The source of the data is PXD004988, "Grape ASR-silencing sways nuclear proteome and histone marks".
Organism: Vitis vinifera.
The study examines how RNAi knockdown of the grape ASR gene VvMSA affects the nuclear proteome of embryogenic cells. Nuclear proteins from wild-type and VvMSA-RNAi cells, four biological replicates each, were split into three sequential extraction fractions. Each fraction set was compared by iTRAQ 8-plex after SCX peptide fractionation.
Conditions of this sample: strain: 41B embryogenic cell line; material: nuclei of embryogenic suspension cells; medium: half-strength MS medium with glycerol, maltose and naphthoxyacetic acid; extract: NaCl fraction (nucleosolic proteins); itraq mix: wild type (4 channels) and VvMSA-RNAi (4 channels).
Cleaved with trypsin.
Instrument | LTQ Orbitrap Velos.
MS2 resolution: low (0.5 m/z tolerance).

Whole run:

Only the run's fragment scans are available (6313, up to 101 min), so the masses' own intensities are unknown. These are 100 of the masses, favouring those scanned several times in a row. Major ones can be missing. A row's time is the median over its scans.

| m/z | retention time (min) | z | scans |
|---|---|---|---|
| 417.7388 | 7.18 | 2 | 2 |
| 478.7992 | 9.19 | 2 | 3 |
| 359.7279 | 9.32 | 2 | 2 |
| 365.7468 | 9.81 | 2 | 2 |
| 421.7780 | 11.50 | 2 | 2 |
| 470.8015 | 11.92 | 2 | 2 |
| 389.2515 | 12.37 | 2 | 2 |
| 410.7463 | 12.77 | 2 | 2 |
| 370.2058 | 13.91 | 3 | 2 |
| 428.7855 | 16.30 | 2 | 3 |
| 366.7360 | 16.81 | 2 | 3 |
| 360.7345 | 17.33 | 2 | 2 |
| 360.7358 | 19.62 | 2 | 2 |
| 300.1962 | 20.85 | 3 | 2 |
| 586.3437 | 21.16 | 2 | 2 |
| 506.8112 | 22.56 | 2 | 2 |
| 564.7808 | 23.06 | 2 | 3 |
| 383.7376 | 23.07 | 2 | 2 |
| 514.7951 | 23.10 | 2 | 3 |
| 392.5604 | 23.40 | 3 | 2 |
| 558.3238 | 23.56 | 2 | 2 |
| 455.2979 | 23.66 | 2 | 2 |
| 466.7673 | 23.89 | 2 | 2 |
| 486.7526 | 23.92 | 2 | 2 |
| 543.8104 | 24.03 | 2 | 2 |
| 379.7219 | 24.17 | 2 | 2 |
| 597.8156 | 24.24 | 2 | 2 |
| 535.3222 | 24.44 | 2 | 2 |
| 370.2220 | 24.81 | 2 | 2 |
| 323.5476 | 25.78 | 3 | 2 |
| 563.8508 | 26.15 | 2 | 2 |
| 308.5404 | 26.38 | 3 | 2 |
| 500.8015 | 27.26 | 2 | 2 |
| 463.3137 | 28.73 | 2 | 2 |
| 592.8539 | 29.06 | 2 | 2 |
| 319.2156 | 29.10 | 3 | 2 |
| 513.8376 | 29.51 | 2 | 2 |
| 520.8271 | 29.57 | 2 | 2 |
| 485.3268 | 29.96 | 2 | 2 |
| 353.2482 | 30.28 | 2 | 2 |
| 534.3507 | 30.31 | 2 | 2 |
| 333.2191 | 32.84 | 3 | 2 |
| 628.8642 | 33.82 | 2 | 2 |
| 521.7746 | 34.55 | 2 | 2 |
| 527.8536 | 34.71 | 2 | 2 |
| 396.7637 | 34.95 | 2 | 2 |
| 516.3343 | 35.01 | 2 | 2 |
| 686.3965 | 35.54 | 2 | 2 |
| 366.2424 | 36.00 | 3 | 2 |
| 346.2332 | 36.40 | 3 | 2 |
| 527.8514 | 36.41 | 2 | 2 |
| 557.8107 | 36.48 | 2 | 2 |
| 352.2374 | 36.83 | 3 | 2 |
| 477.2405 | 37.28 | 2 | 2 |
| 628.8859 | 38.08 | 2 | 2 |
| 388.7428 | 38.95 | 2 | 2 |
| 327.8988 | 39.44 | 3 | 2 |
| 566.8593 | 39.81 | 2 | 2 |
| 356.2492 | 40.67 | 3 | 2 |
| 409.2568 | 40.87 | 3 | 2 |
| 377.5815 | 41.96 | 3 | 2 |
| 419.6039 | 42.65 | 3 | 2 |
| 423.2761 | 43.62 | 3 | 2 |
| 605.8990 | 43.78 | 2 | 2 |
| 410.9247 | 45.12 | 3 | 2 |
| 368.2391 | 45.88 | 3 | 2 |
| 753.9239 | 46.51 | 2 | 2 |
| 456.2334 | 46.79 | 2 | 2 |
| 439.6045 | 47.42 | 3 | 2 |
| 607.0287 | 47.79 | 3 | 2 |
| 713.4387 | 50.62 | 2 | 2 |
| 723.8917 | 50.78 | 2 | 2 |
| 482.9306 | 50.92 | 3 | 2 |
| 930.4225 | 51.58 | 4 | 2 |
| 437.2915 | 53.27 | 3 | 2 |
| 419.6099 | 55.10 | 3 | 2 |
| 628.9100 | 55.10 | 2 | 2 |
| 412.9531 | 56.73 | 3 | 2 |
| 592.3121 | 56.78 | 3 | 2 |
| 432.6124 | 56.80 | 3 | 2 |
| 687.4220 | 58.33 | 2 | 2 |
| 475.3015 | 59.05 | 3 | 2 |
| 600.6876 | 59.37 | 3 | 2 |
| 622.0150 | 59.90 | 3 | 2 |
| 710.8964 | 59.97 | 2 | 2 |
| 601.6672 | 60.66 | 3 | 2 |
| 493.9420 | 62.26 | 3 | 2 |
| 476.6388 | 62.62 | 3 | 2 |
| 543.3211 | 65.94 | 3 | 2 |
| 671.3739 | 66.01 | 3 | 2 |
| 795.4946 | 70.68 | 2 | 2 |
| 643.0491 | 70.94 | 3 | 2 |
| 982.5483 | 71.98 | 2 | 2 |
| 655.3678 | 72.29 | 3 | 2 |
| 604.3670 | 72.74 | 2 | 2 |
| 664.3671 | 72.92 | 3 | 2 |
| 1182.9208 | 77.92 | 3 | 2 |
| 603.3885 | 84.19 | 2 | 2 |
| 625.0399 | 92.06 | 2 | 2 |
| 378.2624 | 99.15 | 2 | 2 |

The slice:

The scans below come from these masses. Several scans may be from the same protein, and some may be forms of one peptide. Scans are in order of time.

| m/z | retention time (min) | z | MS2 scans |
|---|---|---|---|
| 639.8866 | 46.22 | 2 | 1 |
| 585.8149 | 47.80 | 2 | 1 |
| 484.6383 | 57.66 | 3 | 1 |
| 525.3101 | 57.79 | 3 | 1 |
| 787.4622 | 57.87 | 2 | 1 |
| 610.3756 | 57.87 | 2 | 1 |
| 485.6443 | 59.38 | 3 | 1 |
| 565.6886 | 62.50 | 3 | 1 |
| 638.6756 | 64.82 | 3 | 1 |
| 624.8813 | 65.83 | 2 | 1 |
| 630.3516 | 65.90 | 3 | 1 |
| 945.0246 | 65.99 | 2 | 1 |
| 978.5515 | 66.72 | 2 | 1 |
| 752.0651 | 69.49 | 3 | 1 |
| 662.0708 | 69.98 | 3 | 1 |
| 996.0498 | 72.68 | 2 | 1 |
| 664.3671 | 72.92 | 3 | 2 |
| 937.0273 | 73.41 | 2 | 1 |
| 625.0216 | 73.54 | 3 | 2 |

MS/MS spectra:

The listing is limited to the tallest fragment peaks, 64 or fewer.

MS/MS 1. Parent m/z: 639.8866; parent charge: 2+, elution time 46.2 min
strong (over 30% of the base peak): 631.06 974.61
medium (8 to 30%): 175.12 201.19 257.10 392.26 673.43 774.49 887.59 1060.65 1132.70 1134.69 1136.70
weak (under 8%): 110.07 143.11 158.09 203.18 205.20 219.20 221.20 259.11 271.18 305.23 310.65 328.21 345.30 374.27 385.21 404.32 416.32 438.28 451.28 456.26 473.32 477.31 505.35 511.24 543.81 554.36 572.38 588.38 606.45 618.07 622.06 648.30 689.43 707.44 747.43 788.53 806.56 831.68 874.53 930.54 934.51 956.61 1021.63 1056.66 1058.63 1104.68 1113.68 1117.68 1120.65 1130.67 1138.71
Proposed sequence: [iTRAQ8plex]-SLTTVQGLR 99%
Source protein: Protein translation factor SUI1-like (SUI1_1, A0A438DXX7)
What each peak is: 175.12 [y1 +R] | 345.30 [y3 +GL] | 473.32 [y4 +Q] | 572.38 [y5 +V] | 673.43 [y6 +T] | 774.49 [y7 +T] | 887.59 [y8 +L] | 392.26 [b1 +[iTRAQ8plex]-S] | 505.35 [b2 +L] | 606.45 [b3 +T] | 707.44 [b4 +T] | 806.56 [b5 +V] | 934.51 [b6 +Q] | 1104.68 [b8 +GL] | 158.09 [y1-NH3] | 271.18 [y2-NH3] | 456.26 [y4-NH3] | 554.36 [y5-H2O] | 588.38 [b3-H2O] | 689.43 [b4-H2O] | 788.53 [b5-H2O] | 974.61 [b7-NH3] | 477.31 [a2] | 631.06 [p-H2O(2+)]

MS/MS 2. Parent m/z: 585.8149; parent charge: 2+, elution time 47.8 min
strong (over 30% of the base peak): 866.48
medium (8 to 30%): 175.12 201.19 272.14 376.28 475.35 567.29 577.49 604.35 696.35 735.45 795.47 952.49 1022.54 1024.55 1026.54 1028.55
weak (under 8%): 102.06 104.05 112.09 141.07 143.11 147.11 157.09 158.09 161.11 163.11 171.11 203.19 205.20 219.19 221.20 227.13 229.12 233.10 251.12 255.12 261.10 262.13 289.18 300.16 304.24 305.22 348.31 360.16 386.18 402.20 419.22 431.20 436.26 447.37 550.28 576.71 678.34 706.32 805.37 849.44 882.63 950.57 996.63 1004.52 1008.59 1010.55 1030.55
Proposed sequence: [iTRAQ8plex]-AVEMFNR 99%
Source protein: RRM domain-containing protein (VitviT2T_022359, A0ABY9D9L4)
What each peak is: 175.12 [y1 +R] | 289.18 [y2 +N] | 436.26 [y3 +F] | 567.29 [y4 +M] | 696.35 [y5 +E] | 795.47 [y6 +V] | 376.28 [b1 +[iTRAQ8plex]-A] | 475.35 [b2 +V] | 604.35 [b3 +E] | 735.45 [b4 +M] | 882.63 [b5 +F] | 996.63 [b6 +N] | 157.09 [y1-H2O] | 158.09 [y1-NH3] | 272.14 [y2-NH3] | 419.22 [y3-NH3] | 550.28 [y4-NH3] | 678.34 [y5-H2O] | 348.31 [a1] | 447.37 [a2] | 104.05 [M immonium]

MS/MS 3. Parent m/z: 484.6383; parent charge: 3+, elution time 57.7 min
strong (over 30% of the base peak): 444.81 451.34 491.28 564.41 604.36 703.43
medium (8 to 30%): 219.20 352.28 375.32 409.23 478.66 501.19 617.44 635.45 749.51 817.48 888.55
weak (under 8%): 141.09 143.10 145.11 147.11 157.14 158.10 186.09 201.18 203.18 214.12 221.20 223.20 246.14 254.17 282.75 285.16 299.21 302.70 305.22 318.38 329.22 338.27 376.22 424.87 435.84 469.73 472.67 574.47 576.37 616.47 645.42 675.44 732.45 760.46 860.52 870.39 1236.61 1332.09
Proposed sequence: [iTRAQ8plex]-ADLVNALK[iTRAQ8plex] 99%
Source protein: Nucleosome assembly protein 12 (NAP1:2_2, A0A438E841)
What each peak is: 451.34 [y1 +K[iTRAQ8plex]] | 564.41 [y2 +L] | 282.75 [y2(2+)] | 635.45 [y3 +A] | 749.51 [y4 +N] | 375.32 [y4(2+)] | 491.28 [b2 +[iTRAQ8plex]-AD] | 604.36 [b3 +L] | 302.70 [b3(2+)] | 703.43 [b4 +V] | 352.28 [b4(2+)] | 817.48 [b5 +N] | 409.23 [b5(2+)] | 888.55 [b6 +A] | 444.81 [b6(2+)] | 501.19 [b7(2+) +L] | 617.44 [y3-H2O] | 732.45 [y4-NH3] | 576.37 [a3] | 478.66 [p-H2O(3+)]

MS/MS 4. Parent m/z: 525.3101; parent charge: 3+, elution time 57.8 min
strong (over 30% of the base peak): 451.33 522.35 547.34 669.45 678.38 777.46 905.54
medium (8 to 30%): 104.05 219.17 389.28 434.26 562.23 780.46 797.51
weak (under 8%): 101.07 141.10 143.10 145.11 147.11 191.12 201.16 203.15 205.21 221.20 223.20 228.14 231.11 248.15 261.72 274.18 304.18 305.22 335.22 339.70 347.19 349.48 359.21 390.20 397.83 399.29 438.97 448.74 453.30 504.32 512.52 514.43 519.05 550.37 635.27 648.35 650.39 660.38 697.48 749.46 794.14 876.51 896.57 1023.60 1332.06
Proposed sequence: [iTRAQ8plex]-EIMVQFAK[iTRAQ8plex] 99%
Source protein: Serine/arginine-rich splicing factor SC35 (SC35_3, A0A438F8F3)
What each peak is: 451.33 [y1 +K[iTRAQ8plex]] | 522.35 [y2 +A] | 261.72 [y2(2+)] | 669.45 [y3 +F] | 335.22 [y3(2+)] | 797.51 [y4 +Q] | 399.29 [y4(2+)] | 896.57 [y5 +V] | 448.74 [y5(2+)] | 434.26 [b1 +[iTRAQ8plex]-E] | 547.34 [b2 +I] | 678.38 [b3 +M] | 339.70 [b3(2+)] | 777.46 [b4 +V] | 389.28 [b4(2+)] | 905.54 [b5 +Q] | 453.30 [b5(2+)] | 562.23 [b7(2+) +FA] | 780.46 [y4-NH3] | 650.39 [a3] | 104.05 [M immonium]

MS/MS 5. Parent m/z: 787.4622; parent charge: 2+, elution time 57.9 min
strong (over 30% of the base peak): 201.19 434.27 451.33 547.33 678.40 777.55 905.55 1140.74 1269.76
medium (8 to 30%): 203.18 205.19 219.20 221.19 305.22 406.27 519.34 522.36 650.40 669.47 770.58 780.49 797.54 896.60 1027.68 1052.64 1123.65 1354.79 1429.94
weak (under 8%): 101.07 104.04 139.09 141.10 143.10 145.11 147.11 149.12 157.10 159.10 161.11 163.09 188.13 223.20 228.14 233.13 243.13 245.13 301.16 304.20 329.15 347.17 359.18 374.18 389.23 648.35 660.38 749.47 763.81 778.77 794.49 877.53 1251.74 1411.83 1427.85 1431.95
Same neutral mass as scan 4, in a different charge state and at about the same time. Shared peaks include that scan's b3, b4, b5, y1, y2, y3, y4 and y5.
Proposed sequence: [iTRAQ8plex]-EIMVQFAK[iTRAQ8plex] 99%
Source protein: Serine/arginine-rich splicing factor SC35 (SC35_3, A0A438F8F3)
What each peak is: 451.33 [y1 +K[iTRAQ8plex]] | 522.36 [y2 +A] | 669.47 [y3 +F] | 797.54 [y4 +Q] | 896.60 [y5 +V] | 1027.68 [y6 +M] | 1140.74 [y7 +I] | 434.27 [b1 +[iTRAQ8plex]-E] | 547.33 [b2 +I] | 678.40 [b3 +M] | 777.55 [b4 +V] | 905.55 [b5 +Q] | 1052.64 [b6 +F] | 1123.65 [b7 +A] | 780.49 [y4-NH3] | 660.38 [b3-H2O] | 406.27 [a1] | 519.34 [a2] | 650.40 [a3] | 749.47 [a4] | 877.53 [a5] | 104.04 [M immonium]

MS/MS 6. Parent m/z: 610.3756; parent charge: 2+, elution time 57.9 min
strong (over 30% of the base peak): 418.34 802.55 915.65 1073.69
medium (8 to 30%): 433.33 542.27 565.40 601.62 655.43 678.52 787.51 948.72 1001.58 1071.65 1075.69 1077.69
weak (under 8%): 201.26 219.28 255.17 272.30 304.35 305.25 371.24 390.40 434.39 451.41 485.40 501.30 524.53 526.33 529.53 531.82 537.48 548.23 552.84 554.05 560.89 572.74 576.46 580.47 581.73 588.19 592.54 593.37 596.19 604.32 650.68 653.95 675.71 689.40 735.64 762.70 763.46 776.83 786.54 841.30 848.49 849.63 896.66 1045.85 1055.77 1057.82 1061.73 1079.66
Proposed sequence: [iTRAQ8plex]-LFIGNVPR 99%
Source protein: RRM domain-containing protein (VIT_06s0080g00470, F6HHF8)
What each peak is: 272.30 [y2 +PR] | 542.27 [y5 +GNV] | 655.43 [y6 +I] | 802.55 [y7 +F] | 418.34 [b1 +[iTRAQ8plex]-L] | 565.40 [b2 +F] | 678.52 [b3 +I] | 849.63 [b5 +GN] | 948.72 [b6 +V] | 255.17 [y2-NH3] | 390.40 [a1] | 537.48 [a2] | 601.62 [p-H2O(2+)]

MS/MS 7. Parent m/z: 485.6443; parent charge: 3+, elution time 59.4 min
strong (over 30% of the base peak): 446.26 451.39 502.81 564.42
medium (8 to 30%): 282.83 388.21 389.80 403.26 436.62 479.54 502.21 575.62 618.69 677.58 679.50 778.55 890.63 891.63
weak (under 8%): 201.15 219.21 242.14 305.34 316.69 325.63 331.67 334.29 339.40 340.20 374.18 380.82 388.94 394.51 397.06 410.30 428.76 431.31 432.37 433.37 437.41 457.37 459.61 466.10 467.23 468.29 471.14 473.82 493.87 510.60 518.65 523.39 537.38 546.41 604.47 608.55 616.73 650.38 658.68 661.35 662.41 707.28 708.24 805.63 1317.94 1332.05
Proposed sequence: [iTRAQ8plex]-MTIQLLK[iTRAQ8plex] 50%; [iTRAQ8plex]-MTLQLIK[iTRAQ8plex] 50%
These differ only by I and L, which have the same mass.
Source protein: DUF455 domain-containing protein (VITISV_035454, A5B3F1)
What each peak is for the first candidate: 451.39 [y1 +K[iTRAQ8plex]] | 564.42 [y2 +L] | 282.83 [y2(2+)] | 677.58 [y3 +L] | 339.40 [y3(2+)] | 805.63 [y4 +Q] | 403.26 [y4(2+)] | 537.38 [b2 +[iTRAQ8plex]-MT] | 650.38 [b3 +I] | 778.55 [b4 +Q] | 389.80 [b4(2+)] | 891.63 [b5 +L] | 446.26 [b5(2+)] | 502.81 [b6(2+) +L]

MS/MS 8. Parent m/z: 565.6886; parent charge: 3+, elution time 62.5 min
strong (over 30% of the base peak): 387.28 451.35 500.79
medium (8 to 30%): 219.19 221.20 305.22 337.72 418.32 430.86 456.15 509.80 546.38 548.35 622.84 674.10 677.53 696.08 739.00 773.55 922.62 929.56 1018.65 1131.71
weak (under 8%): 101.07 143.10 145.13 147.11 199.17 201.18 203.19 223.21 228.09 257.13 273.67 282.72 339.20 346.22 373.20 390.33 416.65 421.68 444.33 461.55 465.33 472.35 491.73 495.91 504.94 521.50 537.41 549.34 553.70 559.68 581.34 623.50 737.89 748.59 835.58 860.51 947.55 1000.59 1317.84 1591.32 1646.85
Proposed sequence: [iTRAQ8plex]-IQQVSSALLK[iTRAQ8plex] 99%
Source protein: Nitrogen regulatory protein P-II-like (VitviT2T_009658, A0ABY9C6A9)
What each peak is: 451.35 [y1 +K[iTRAQ8plex]] | 282.72 [y2(2+) +L] | 677.53 [y3 +L] | 339.20 [y3(2+)] | 748.59 [y4 +A] | 835.58 [y5 +S] | 922.62 [y6 +S] | 546.38 [b2 +[iTRAQ8plex]-IQ] | 337.72 [b3(2+) +Q] | 773.55 [b4 +V] | 387.28 [b4(2+)] | 860.51 [b5 +S] | 430.86 [b5(2+)] | 947.55 [b6 +S] | 1018.65 [b7 +A] | 509.80 [b7(2+)] | 1131.71 [b8 +L] | 622.84 [b9(2+) +L] | 929.56 [b6-H2O] | 465.33 [b6-H2O(2+)] | 1000.59 [b7-H2O] | 500.79 [b7-H2O(2+)] | 390.33 [a1] | 418.32 [b1 or y5(2+)] | 559.68 [p-H2O(3+)]

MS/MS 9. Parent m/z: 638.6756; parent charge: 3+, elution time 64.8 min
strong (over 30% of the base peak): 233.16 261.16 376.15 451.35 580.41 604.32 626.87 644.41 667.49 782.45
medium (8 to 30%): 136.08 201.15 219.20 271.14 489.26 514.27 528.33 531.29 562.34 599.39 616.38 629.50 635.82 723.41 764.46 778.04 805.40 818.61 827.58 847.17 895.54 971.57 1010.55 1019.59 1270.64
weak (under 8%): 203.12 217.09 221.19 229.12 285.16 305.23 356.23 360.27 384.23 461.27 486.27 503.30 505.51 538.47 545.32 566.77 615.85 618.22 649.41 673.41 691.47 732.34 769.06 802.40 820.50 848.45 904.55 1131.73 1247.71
Proposed sequence: LFVGNLPYDIDSEK[iTRAQ8plex] 99%
Source protein: RRM domain-containing protein (VitviT2T_022359, A0ABY9D9L4)
What each peak is: 451.35 [y1 +K[iTRAQ8plex]] | 580.41 [y2 +E] | 667.49 [y3 +S] | 782.45 [y4 +D] | 895.54 [y5 +I] | 1010.55 [y6 +D] | 1270.64 [y8 +PY] | 635.82 [y8(2+)] | 778.04 [y11(2+) +GNL] | 827.58 [y12(2+) +V] | 261.16 [b2 +LF] | 360.27 [b3 +V] | 531.29 [b5 +GN] | 644.41 [b6 +L] | 904.55 [b8 +PY] | 1019.59 [b9 +D] | 566.77 [b10(2+) +I] | 1247.71 [b11 +D] | 732.34 [b13(2+) +SE] | 562.34 [y2-H2O] | 649.41 [y3-H2O] | 764.46 [y4-H2O] | 626.87 [y8-H2O(2+)] | 769.06 [y11-H2O(2+)] | 818.61 [y12-H2O(2+)] | 514.27 [b5-NH3] | 233.16 [a2] | 503.30 [a5] | 616.38 [a6] | 723.41 [b7-H2O or b13-H2O(2+)] | 136.08 [Y immonium]

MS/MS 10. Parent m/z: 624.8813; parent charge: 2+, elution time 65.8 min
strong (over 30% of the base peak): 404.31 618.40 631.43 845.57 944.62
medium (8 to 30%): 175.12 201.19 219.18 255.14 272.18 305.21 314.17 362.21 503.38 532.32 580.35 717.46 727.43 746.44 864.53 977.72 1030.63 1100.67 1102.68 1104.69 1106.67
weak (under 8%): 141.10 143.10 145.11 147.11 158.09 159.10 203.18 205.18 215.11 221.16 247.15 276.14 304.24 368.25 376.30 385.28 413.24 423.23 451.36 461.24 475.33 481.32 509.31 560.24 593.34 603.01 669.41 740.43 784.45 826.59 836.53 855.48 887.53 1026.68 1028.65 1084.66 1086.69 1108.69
Proposed sequence: [iTRAQ8plex]-VVDVFIPR 99%
Source protein: Serine/arginine-rich splicing factor SC35 (SC35_3, A0A438F8F3)
What each peak is: 175.12 [y1 +R] | 272.18 [y2 +P] | 385.28 [y3 +I] | 532.32 [y4 +F] | 631.43 [y5 +V] | 746.44 [y6 +D] | 845.57 [y7 +V] | 423.23 [y7(2+)] | 404.31 [b1 +[iTRAQ8plex]-V] | 503.38 [b2 +V] | 618.40 [b3 +D] | 717.46 [b4 +V] | 864.53 [b5 +F] | 977.72 [b6 +I] | 158.09 [y1-NH3] | 255.14 [y2-NH3] | 368.25 [y3-NH3] | 376.30 [a1] | 475.33 [a2] | 836.53 [a5]

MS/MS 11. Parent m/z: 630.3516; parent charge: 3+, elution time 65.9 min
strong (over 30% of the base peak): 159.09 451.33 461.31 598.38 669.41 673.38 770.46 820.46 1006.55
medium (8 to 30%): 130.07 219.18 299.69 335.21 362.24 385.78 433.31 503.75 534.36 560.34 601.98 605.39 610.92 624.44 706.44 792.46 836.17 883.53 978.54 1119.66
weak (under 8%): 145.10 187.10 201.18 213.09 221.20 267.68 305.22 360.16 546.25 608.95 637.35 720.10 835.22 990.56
Proposed sequence: [iTRAQ8plex]-GVPDFWLTAM[Oxidation]K[iTRAQ8plex] 99%
Source protein: Nucleosome assembly protein 12 (NAP1:2_2, A0A438E841)
What each peak is: 451.33 [y1 +K[iTRAQ8plex]] | 598.38 [y2 +M[Oxidation]] | 299.69 [y2(2+)] | 669.41 [y3 +A] | 335.21 [y3(2+)] | 770.46 [y4 +T] | 385.78 [y4(2+)] | 883.53 [y5 +L] | 608.95 [y7(2+) +FW] | 362.24 [b1 +[iTRAQ8plex]-G] | 461.31 [b2 +V] | 673.38 [b4 +PD] | 820.46 [b5 +F] | 1006.55 [b6 +W] | 503.75 [b6(2+)] | 1119.66 [b7 +L] | 560.34 [b7(2+)] | 610.92 [b8(2+) +T] | 720.10 [b10(2+) +AM[Oxidation]] | 601.98 [b8-H2O(2+)] | 637.35 [b9-H2O(2+)] | 792.46 [a5] | 978.54 [a6] | 433.31 [a2 or y1-H2O] | 624.44 [p-H2O(3+)] | 159.09 [W immonium]

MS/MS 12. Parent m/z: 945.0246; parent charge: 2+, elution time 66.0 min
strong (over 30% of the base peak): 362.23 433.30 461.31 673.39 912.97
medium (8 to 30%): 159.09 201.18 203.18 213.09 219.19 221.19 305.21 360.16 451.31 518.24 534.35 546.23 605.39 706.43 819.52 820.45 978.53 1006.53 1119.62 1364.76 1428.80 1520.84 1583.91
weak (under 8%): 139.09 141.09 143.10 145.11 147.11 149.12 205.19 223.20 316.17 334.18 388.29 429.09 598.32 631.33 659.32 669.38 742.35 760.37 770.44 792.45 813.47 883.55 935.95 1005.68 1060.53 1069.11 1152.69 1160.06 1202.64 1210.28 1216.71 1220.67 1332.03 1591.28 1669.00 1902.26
The same neutral mass as scan 11, in a different charge state and at about the same time. The peaks in common include scan 11's b5, b6, b7, y1, y2, y3, y4 and y5.
Proposed sequence: [iTRAQ8plex]-GVPDFWLTAM[Oxidation]K[iTRAQ8plex] 99%
Source protein: Nucleosome assembly protein 12 (NAP1:2_2, A0A438E841)
What each peak is: 451.31 [y1 +K[iTRAQ8plex]] | 598.32 [y2 +M[Oxidation]] | 669.38 [y3 +A] | 770.44 [y4 +T] | 883.55 [y5 +L] | 1216.71 [y7 +FW] | 1428.80 [y9 +PD] | 362.23 [b1 +[iTRAQ8plex]-G] | 461.31 [b2 +V] | 673.39 [b4 +PD] | 820.45 [b5 +F] | 1006.53 [b6 +W] | 1119.62 [b7 +L] | 1220.67 [b8 +T] | 1202.64 [b8-H2O] | 334.18 [a1] | 792.45 [a5] | 978.53 [a6] | 433.30 [a2 or y1-H2O] | 935.95 [p-H2O(2+)] | 159.09 [W immonium]

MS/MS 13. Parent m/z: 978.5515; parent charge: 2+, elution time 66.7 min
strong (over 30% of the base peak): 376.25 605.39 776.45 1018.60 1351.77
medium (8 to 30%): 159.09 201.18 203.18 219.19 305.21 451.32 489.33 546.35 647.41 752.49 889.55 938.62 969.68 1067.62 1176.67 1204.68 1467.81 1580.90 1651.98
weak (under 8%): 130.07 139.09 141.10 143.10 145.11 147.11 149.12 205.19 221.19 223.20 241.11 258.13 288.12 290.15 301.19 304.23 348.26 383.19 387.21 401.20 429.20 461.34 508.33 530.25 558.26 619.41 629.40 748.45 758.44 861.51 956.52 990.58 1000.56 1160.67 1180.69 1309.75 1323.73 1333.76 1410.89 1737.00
Proposed sequence: [iTRAQ8plex]-AIGTEIEWFPGK[iTRAQ8plex] 99%
Source protein: Nucleosome assembly protein 12 (NAP1:2_2, A0A438E841)
What each peak is: 451.32 [y1 +K[iTRAQ8plex]] | 508.33 [y2 +G] | 605.39 [y3 +P] | 752.49 [y4 +F] | 938.62 [y5 +W] | 1067.62 [y6 +E] | 1180.69 [y7 +I] | 1309.75 [y8 +E] | 1410.89 [y9 +T] | 1467.81 [y10 +G] | 1580.90 [y11 +I] | 376.25 [b1 +[iTRAQ8plex]-A] | 489.33 [b2 +I] | 546.35 [b3 +G] | 647.41 [b4 +T] | 776.45 [b5 +E] | 889.55 [b6 +I] | 1018.60 [b7 +E] | 1204.68 [b8 +W] | 1351.77 [b9 +F] | 629.40 [b4-H2O] | 758.44 [b5-H2O] | 1000.56 [b7-H2O] | 1333.76 [b9-H2O] | 348.26 [a1] | 461.34 [a2] | 619.41 [a4] | 748.45 [a5] | 861.51 [a6] | 990.58 [a7] | 1176.67 [a8] | 1323.73 [a9] | 969.68 [p-H2O(2+)] | 159.09 [W immonium]

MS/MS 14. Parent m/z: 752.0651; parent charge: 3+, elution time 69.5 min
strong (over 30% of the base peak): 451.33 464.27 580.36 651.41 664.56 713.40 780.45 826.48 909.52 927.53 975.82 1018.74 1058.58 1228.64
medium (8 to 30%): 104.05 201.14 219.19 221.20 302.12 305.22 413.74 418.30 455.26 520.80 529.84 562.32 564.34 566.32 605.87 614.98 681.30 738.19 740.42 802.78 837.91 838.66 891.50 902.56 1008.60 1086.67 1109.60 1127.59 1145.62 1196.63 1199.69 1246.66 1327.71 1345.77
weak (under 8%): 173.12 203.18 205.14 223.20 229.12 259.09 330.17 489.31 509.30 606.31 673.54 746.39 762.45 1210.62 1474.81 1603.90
Proposed sequence: [iTRAQ8plex]-GFGFITMSTVEEAEK[iTRAQ8plex] 99%
Source protein: RRM domain-containing protein (VitviT2T_022359, A0ABY9D9L4)
What each peak is: 451.33 [y1 +K[iTRAQ8plex]] | 580.36 [y2 +E] | 651.41 [y3 +A] | 780.45 [y4 +E] | 909.52 [y5 +E] | 455.26 [y5(2+)] | 1008.60 [y6 +V] | 1109.60 [y7 +T] | 1196.63 [y8 +S] | 1327.71 [y9 +M] | 664.56 [y9(2+)] | 509.30 [b2 +[iTRAQ8plex]-GF] | 566.32 [b3 +G] | 713.40 [b4 +F] | 826.48 [b5 +I] | 413.74 [b5(2+)] | 927.53 [b6 +T] | 464.27 [b6(2+)] | 1058.58 [b7 +M] | 529.84 [b7(2+)] | 1145.62 [b8 +S] | 1246.66 [b9 +T] | 1345.77 [b10 +V] | 673.54 [b10(2+)] | 1474.81 [b11 +E] | 738.19 [b11(2+)] | 1603.90 [b12 +E] | 802.78 [b12(2+)] | 837.91 [b13(2+) +A] | 902.56 [b14(2+) +E] | 562.32 [y2-H2O] | 891.50 [y5-H2O] | 520.80 [b7-H2O(2+)] | 1127.59 [b8-H2O] | 564.34 [b8-H2O(2+)] | 1228.64 [b9-H2O] | 614.98 [b9-H2O(2+)] | 746.39 [p-H2O(3+)] | 104.05 [M immonium]

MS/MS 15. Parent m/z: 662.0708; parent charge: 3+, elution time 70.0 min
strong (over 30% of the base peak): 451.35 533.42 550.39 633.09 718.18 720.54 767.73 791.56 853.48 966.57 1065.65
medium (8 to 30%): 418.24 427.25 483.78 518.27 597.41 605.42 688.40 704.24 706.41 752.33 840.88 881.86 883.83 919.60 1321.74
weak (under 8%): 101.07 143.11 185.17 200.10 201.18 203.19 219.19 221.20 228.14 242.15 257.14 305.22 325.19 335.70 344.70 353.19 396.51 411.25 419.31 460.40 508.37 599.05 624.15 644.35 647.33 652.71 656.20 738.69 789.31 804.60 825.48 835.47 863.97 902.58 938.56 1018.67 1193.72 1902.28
Proposed sequence: [iTRAQ8plex]-NVSTFLVQAGIVK[iTRAQ8plex] 99%
Source protein: Protein translation factor SUI1-like (SUI1_1, A0A438DXX7)
What each peak is: 451.35 [y1 +K[iTRAQ8plex]] | 550.39 [y2 +V] | 720.54 [y4 +GI] | 791.56 [y5 +A] | 919.60 [y6 +Q] | 460.40 [y6(2+)] | 1018.67 [y7 +V] | 419.31 [b1 +[iTRAQ8plex]-N] | 518.27 [b2 +V] | 605.42 [b3 +S] | 706.41 [b4 +T] | 853.48 [b5 +F] | 427.25 [b5(2+)] | 966.57 [b6 +L] | 483.78 [b6(2+)] | 1065.65 [b7 +V] | 533.42 [b7(2+)] | 1193.72 [b8 +Q] | 597.41 [b8(2+)] | 633.09 [b9(2+) +A] | 1321.74 [b10 +G] | 718.18 [b11(2+) +I] | 767.73 [b12(2+) +V] | 902.58 [y6-NH3] | 688.40 [b4-H2O] | 835.47 [b5-H2O] | 825.48 [a5] | 656.20 [p-H2O(3+)]

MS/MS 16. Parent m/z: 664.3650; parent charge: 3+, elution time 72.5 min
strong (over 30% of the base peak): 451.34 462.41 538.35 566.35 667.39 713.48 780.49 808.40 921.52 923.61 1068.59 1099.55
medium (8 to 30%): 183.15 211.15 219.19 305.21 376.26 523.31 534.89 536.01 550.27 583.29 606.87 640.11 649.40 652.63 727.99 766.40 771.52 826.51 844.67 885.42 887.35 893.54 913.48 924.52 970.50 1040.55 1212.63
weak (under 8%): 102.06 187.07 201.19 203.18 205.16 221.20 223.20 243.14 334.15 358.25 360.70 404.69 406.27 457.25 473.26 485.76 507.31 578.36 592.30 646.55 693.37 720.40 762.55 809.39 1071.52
Proposed sequence: [iTRAQ8plex]-TTADDLFPLFDK[iTRAQ8plex] 99%
Source protein: Serine/arginine-rich splicing factor SC35 (SC35_3, A0A438F8F3)
What each peak is: 451.34 [y1 +K[iTRAQ8plex]] | 566.35 [y2 +D] | 713.48 [y3 +F] | 826.51 [y4 +L] | 923.61 [y5 +P] | 462.41 [y5(2+)] | 592.30 [y7(2+) +LF] | 406.27 [b1 +[iTRAQ8plex]-T] | 507.31 [b2 +T] | 578.36 [b3 +A] | 693.37 [b4 +D] | 808.40 [b5 +D] | 921.52 [b6 +L] | 1068.59 [b7 +F] | 534.89 [b7(2+)] | 583.29 [b8(2+) +P] | 640.11 [b9(2+) +L] | 809.39 [b5 iso1] | 924.52 [y5 iso1]

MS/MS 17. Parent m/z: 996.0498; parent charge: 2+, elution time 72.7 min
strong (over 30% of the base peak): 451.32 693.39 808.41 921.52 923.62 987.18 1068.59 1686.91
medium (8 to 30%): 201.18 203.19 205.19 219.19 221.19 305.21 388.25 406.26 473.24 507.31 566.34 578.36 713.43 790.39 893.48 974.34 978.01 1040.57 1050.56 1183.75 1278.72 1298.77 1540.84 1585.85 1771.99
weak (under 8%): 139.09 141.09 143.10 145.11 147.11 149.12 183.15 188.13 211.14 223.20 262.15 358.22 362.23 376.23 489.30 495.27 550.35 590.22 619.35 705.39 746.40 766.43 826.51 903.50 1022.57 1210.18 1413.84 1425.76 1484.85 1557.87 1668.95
Same neutral mass as scan 16, in a different charge state and at about the same time. Shared peaks include that scan's b5, b6, b7, y1, y2, y3, y4 and y5.
Proposed sequence: [iTRAQ8plex]-TTADDLFPLFDK[iTRAQ8plex] 99%
Source protein: Serine/arginine-rich splicing factor SC35 (SC35_3, A0A438F8F3)
What each peak is: 451.32 [y1 +K[iTRAQ8plex]] | 566.34 [y2 +D] | 713.43 [y3 +F] | 826.51 [y4 +L] | 923.62 [y5 +P] | 1183.75 [y7 +LF] | 1298.77 [y8 +D] | 1413.84 [y9 +D] | 1484.85 [y10 +A] | 1585.85 [y11 +T] | 406.26 [b1 +[iTRAQ8plex]-T] | 507.31 [b2 +T] | 578.36 [b3 +A] | 693.39 [b4 +D] | 808.41 [b5 +D] | 921.52 [b6 +L] | 1068.59 [b7 +F] | 1278.72 [b9 +PL] | 1425.76 [b10 +F] | 1540.84 [b11 +D] | 489.30 [b2-H2O] | 790.39 [b5-H2O] | 903.50 [b6-H2O] | 1050.56 [b7-H2O] | 550.35 [a3] | 893.48 [a6] | 1040.57 [a7] | 987.18 [p-H2O(2+)]

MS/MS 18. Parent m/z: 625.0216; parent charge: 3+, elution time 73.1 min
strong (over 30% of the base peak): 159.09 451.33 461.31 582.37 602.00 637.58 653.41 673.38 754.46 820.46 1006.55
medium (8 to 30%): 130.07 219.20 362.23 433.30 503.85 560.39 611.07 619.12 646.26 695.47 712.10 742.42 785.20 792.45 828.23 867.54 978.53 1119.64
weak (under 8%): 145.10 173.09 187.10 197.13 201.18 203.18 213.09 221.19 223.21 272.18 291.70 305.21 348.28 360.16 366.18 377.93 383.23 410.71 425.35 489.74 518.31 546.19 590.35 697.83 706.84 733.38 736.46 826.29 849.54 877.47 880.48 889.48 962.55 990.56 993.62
Against scan 11, the neutral mass is about 15.99 Da lighter. Recurring here: scan 11's b4, b5, b6, b6(2+), b7, b7(2+), b8(2+) and y1. Shifted by that mass, divided by the ion's charge: that scan's b10(2+) to 712.10, y2 to 582.37, y2(2+) to 291.70, y3 to 653.41, y4 to 754.46.
Proposed sequence: [iTRAQ8plex]-GVPDFWLTAMK[iTRAQ8plex] 99%
Source protein: Nucleosome assembly protein 12 (NAP1:2_2, A0A438E841)
What each peak is: 451.33 [y1 +K[iTRAQ8plex]] | 582.37 [y2 +M] | 291.70 [y2(2+)] | 653.41 [y3 +A] | 754.46 [y4 +T] | 377.93 [y4(2+)] | 867.54 [y5 +L] | 706.84 [y9(2+)] | 362.23 [b1 +[iTRAQ8plex]-G] | 461.31 [b2 +V] | 673.38 [b4 +PD] | 820.46 [b5 +F] | 410.71 [b5(2+)] | 1006.55 [b6 +W] | 503.85 [b6(2+)] | 1119.64 [b7 +L] | 560.39 [b7(2+)] | 611.07 [b8(2+) +T] | 646.26 [b9(2+) +A] | 712.10 [b10(2+) +M] | 736.46 [y4-H2O] | 849.54 [y5-H2O] | 425.35 [y5-H2O(2+)] | 518.31 [y6-H2O(2+)] | 602.00 [b8-H2O(2+)] | 637.58 [b9-H2O(2+)] | 792.45 [a5] | 978.53 [a6] | 433.30 [a2 or y1-H2O] | 619.12 [p-H2O(3+)] | 159.09 [W immonium]

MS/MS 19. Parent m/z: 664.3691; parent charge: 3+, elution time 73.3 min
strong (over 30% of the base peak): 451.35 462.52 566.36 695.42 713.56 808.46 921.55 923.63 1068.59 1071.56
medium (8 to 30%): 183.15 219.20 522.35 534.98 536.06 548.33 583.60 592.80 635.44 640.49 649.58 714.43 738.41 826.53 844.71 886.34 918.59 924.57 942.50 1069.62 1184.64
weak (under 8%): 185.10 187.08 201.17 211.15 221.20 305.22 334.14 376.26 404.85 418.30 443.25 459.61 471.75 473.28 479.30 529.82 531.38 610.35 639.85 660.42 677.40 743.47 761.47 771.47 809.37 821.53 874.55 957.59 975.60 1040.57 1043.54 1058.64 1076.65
The same neutral mass as scan 17, in a different charge state. Shared peaks include scan 17's b5, b6, b7, y1, y2, y4 and y5.
Proposed sequence: [iTRAQ8plex]-TTADDLFPLFDK[iTRAQ8plex] 99%
Source protein: Serine/arginine-rich splicing factor SC35 (SC35_3, A0A438F8F3)
What each peak is: 451.35 [y1 +K[iTRAQ8plex]] | 566.36 [y2 +D] | 826.53 [y4 +LF] | 923.63 [y5 +P] | 462.52 [y5(2+)] | 592.80 [y7(2+) +LF] | 808.46 [b5] | 921.55 [b6 +L] | 1068.59 [b7 +F] | 534.98 [b7(2+)] | 639.85 [b9(2+) +PL] | 548.33 [y2-H2O] | 695.42 [y3-H2O] | 479.30 [a2] | 583.60 [b8(2+) or y7-H2O(2+)] | 713.56 [b10(2+) or y3] | 809.37 [b5 iso1] | 924.57 [y5 iso1] | 1069.62 [b7 iso1]

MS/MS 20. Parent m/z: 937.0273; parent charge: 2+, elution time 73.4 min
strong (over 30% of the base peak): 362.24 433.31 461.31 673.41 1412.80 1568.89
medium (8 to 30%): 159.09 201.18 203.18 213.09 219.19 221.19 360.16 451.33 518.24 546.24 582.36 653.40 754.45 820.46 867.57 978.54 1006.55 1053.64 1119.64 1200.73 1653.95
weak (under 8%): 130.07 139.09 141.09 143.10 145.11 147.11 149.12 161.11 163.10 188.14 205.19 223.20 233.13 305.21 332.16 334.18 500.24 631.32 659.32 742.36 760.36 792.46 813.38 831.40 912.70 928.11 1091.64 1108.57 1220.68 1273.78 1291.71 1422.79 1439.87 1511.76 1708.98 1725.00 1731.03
The same neutral mass as scan 18, in a different charge state and at about the same time. Shared peaks include scan 18's b5, b6, b7, y1, y2, y3, y4 and y5.
Proposed sequence: [iTRAQ8plex]-GVPDFWLTAMK[iTRAQ8plex] 99%
Source protein: Nucleosome assembly protein 12 (NAP1:2_2, A0A438E841)
What each peak is: 451.33 [y1 +K[iTRAQ8plex]] | 582.36 [y2 +M] | 653.40 [y3 +A] | 754.45 [y4 +T] | 867.57 [y5 +L] | 1053.64 [y6 +W] | 1200.73 [y7 +F] | 1412.80 [y9 +PD] | 1511.76 [y10 +V] | 362.24 [b1 +[iTRAQ8plex]-G] | 461.31 [b2 +V] | 673.41 [b4 +PD] | 820.46 [b5 +F] | 1006.55 [b6 +W] | 1119.64 [b7 +L] | 1220.68 [b8 +T] | 1291.71 [b9 +A] | 1422.79 [b10 +M] | 518.24 [y6-H2O(2+)] | 1273.78 [b9-H2O] | 334.18 [a1] | 433.31 [a2] | 792.46 [a5] | 978.54 [a6] | 1091.64 [a7] | 928.11 [p-H2O(2+)] | 159.09 [W immonium]

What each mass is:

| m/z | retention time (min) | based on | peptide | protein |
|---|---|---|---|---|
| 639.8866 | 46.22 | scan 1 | [iTRAQ8plex]-SLTTVQGLR | Protein translation factor SUI1-like (A0A438DXX7) |
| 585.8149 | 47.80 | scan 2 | [iTRAQ8plex]-AVEMFNR | RRM domain-containing protein (A0ABY9D9L4) |
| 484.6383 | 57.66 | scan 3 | [iTRAQ8plex]-ADLVNALK[iTRAQ8plex] | Nucleosome assembly protein 12 (A0A438E841) |
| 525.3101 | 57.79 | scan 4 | [iTRAQ8plex]-EIMVQFAK[iTRAQ8plex] | Serine/arginine-rich splicing factor SC35 (A0A438F8F3) |
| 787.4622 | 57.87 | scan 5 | [iTRAQ8plex]-EIMVQFAK[iTRAQ8plex] | Serine/arginine-rich splicing factor SC35 (A0A438F8F3) |
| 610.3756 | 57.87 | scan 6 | [iTRAQ8plex]-LFIGNVPR | RRM domain-containing protein (F6HHF8) |
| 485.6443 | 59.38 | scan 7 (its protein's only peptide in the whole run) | [iTRAQ8plex]-MTIQLLK[iTRAQ8plex] (I or L uncertain) | DUF455 domain-containing protein (A5B3F1) (rests on one peptide) |
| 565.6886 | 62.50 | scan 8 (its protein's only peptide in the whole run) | [iTRAQ8plex]-IQQVSSALLK[iTRAQ8plex] | Nitrogen regulatory protein P-II-like (A0ABY9C6A9) (rests on one peptide) |
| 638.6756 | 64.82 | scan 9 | LFVGNLPYDIDSEK[iTRAQ8plex] | RRM domain-containing protein (A0ABY9D9L4) |
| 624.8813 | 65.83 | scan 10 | [iTRAQ8plex]-VVDVFIPR | Serine/arginine-rich splicing factor SC35 (A0A438F8F3) |
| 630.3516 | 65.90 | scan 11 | [iTRAQ8plex]-GVPDFWLTAM[Oxidation]K[iTRAQ8plex] | Nucleosome assembly protein 12 (A0A438E841) |
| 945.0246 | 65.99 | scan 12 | [iTRAQ8plex]-GVPDFWLTAM[Oxidation]K[iTRAQ8plex] | Nucleosome assembly protein 12 (A0A438E841) |
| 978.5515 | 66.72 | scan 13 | [iTRAQ8plex]-AIGTEIEWFPGK[iTRAQ8plex] | Nucleosome assembly protein 12 (A0A438E841) |
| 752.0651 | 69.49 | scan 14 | [iTRAQ8plex]-GFGFITMSTVEEAEK[iTRAQ8plex] | RRM domain-containing protein (A0ABY9D9L4) |
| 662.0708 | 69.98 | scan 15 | [iTRAQ8plex]-NVSTFLVQAGIVK[iTRAQ8plex] | Protein translation factor SUI1-like (A0A438DXX7) |
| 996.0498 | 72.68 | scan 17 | [iTRAQ8plex]-TTADDLFPLFDK[iTRAQ8plex] | Serine/arginine-rich splicing factor SC35 (A0A438F8F3) |
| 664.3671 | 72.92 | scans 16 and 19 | [iTRAQ8plex]-TTADDLFPLFDK[iTRAQ8plex] | Serine/arginine-rich splicing factor SC35 (A0A438F8F3) |
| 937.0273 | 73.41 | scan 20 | [iTRAQ8plex]-GVPDFWLTAMK[iTRAQ8plex] | Nucleosome assembly protein 12 (A0A438E841) |
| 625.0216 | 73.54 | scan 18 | [iTRAQ8plex]-GVPDFWLTAMK[iTRAQ8plex] | Nucleosome assembly protein 12 (A0A438E841) |

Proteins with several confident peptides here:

- Scans 1 and 15: 2 peptides of Protein translation factor SUI1-like (SUI1_1, A0A438DXX7). These scans cover residues 89-97 and 138-150 of its 159 residues.
- Scans 2, 9 and 14: 3 peptides of RRM domain-containing protein (VitviT2T_022359, A0ABY9D9L4). These scans cover residues 135-148 and 175-196 of its 312 residues.
- Scans 3, 11, 12, 13, 18 and 20: 3 peptides of Nucleosome assembly protein 12 (NAP1:2_2, A0A438E841). These scans cover residues 30-37, 157-167 and 235-246 of its 419 residues.
- Scans 4, 5, 10, 16, 17 and 19: 3 peptides of Serine/arginine-rich splicing factor SC35 (SC35_3, A0A438F8F3). These scans cover residues 27-38, 42-49 and 86-93 of its 278 residues.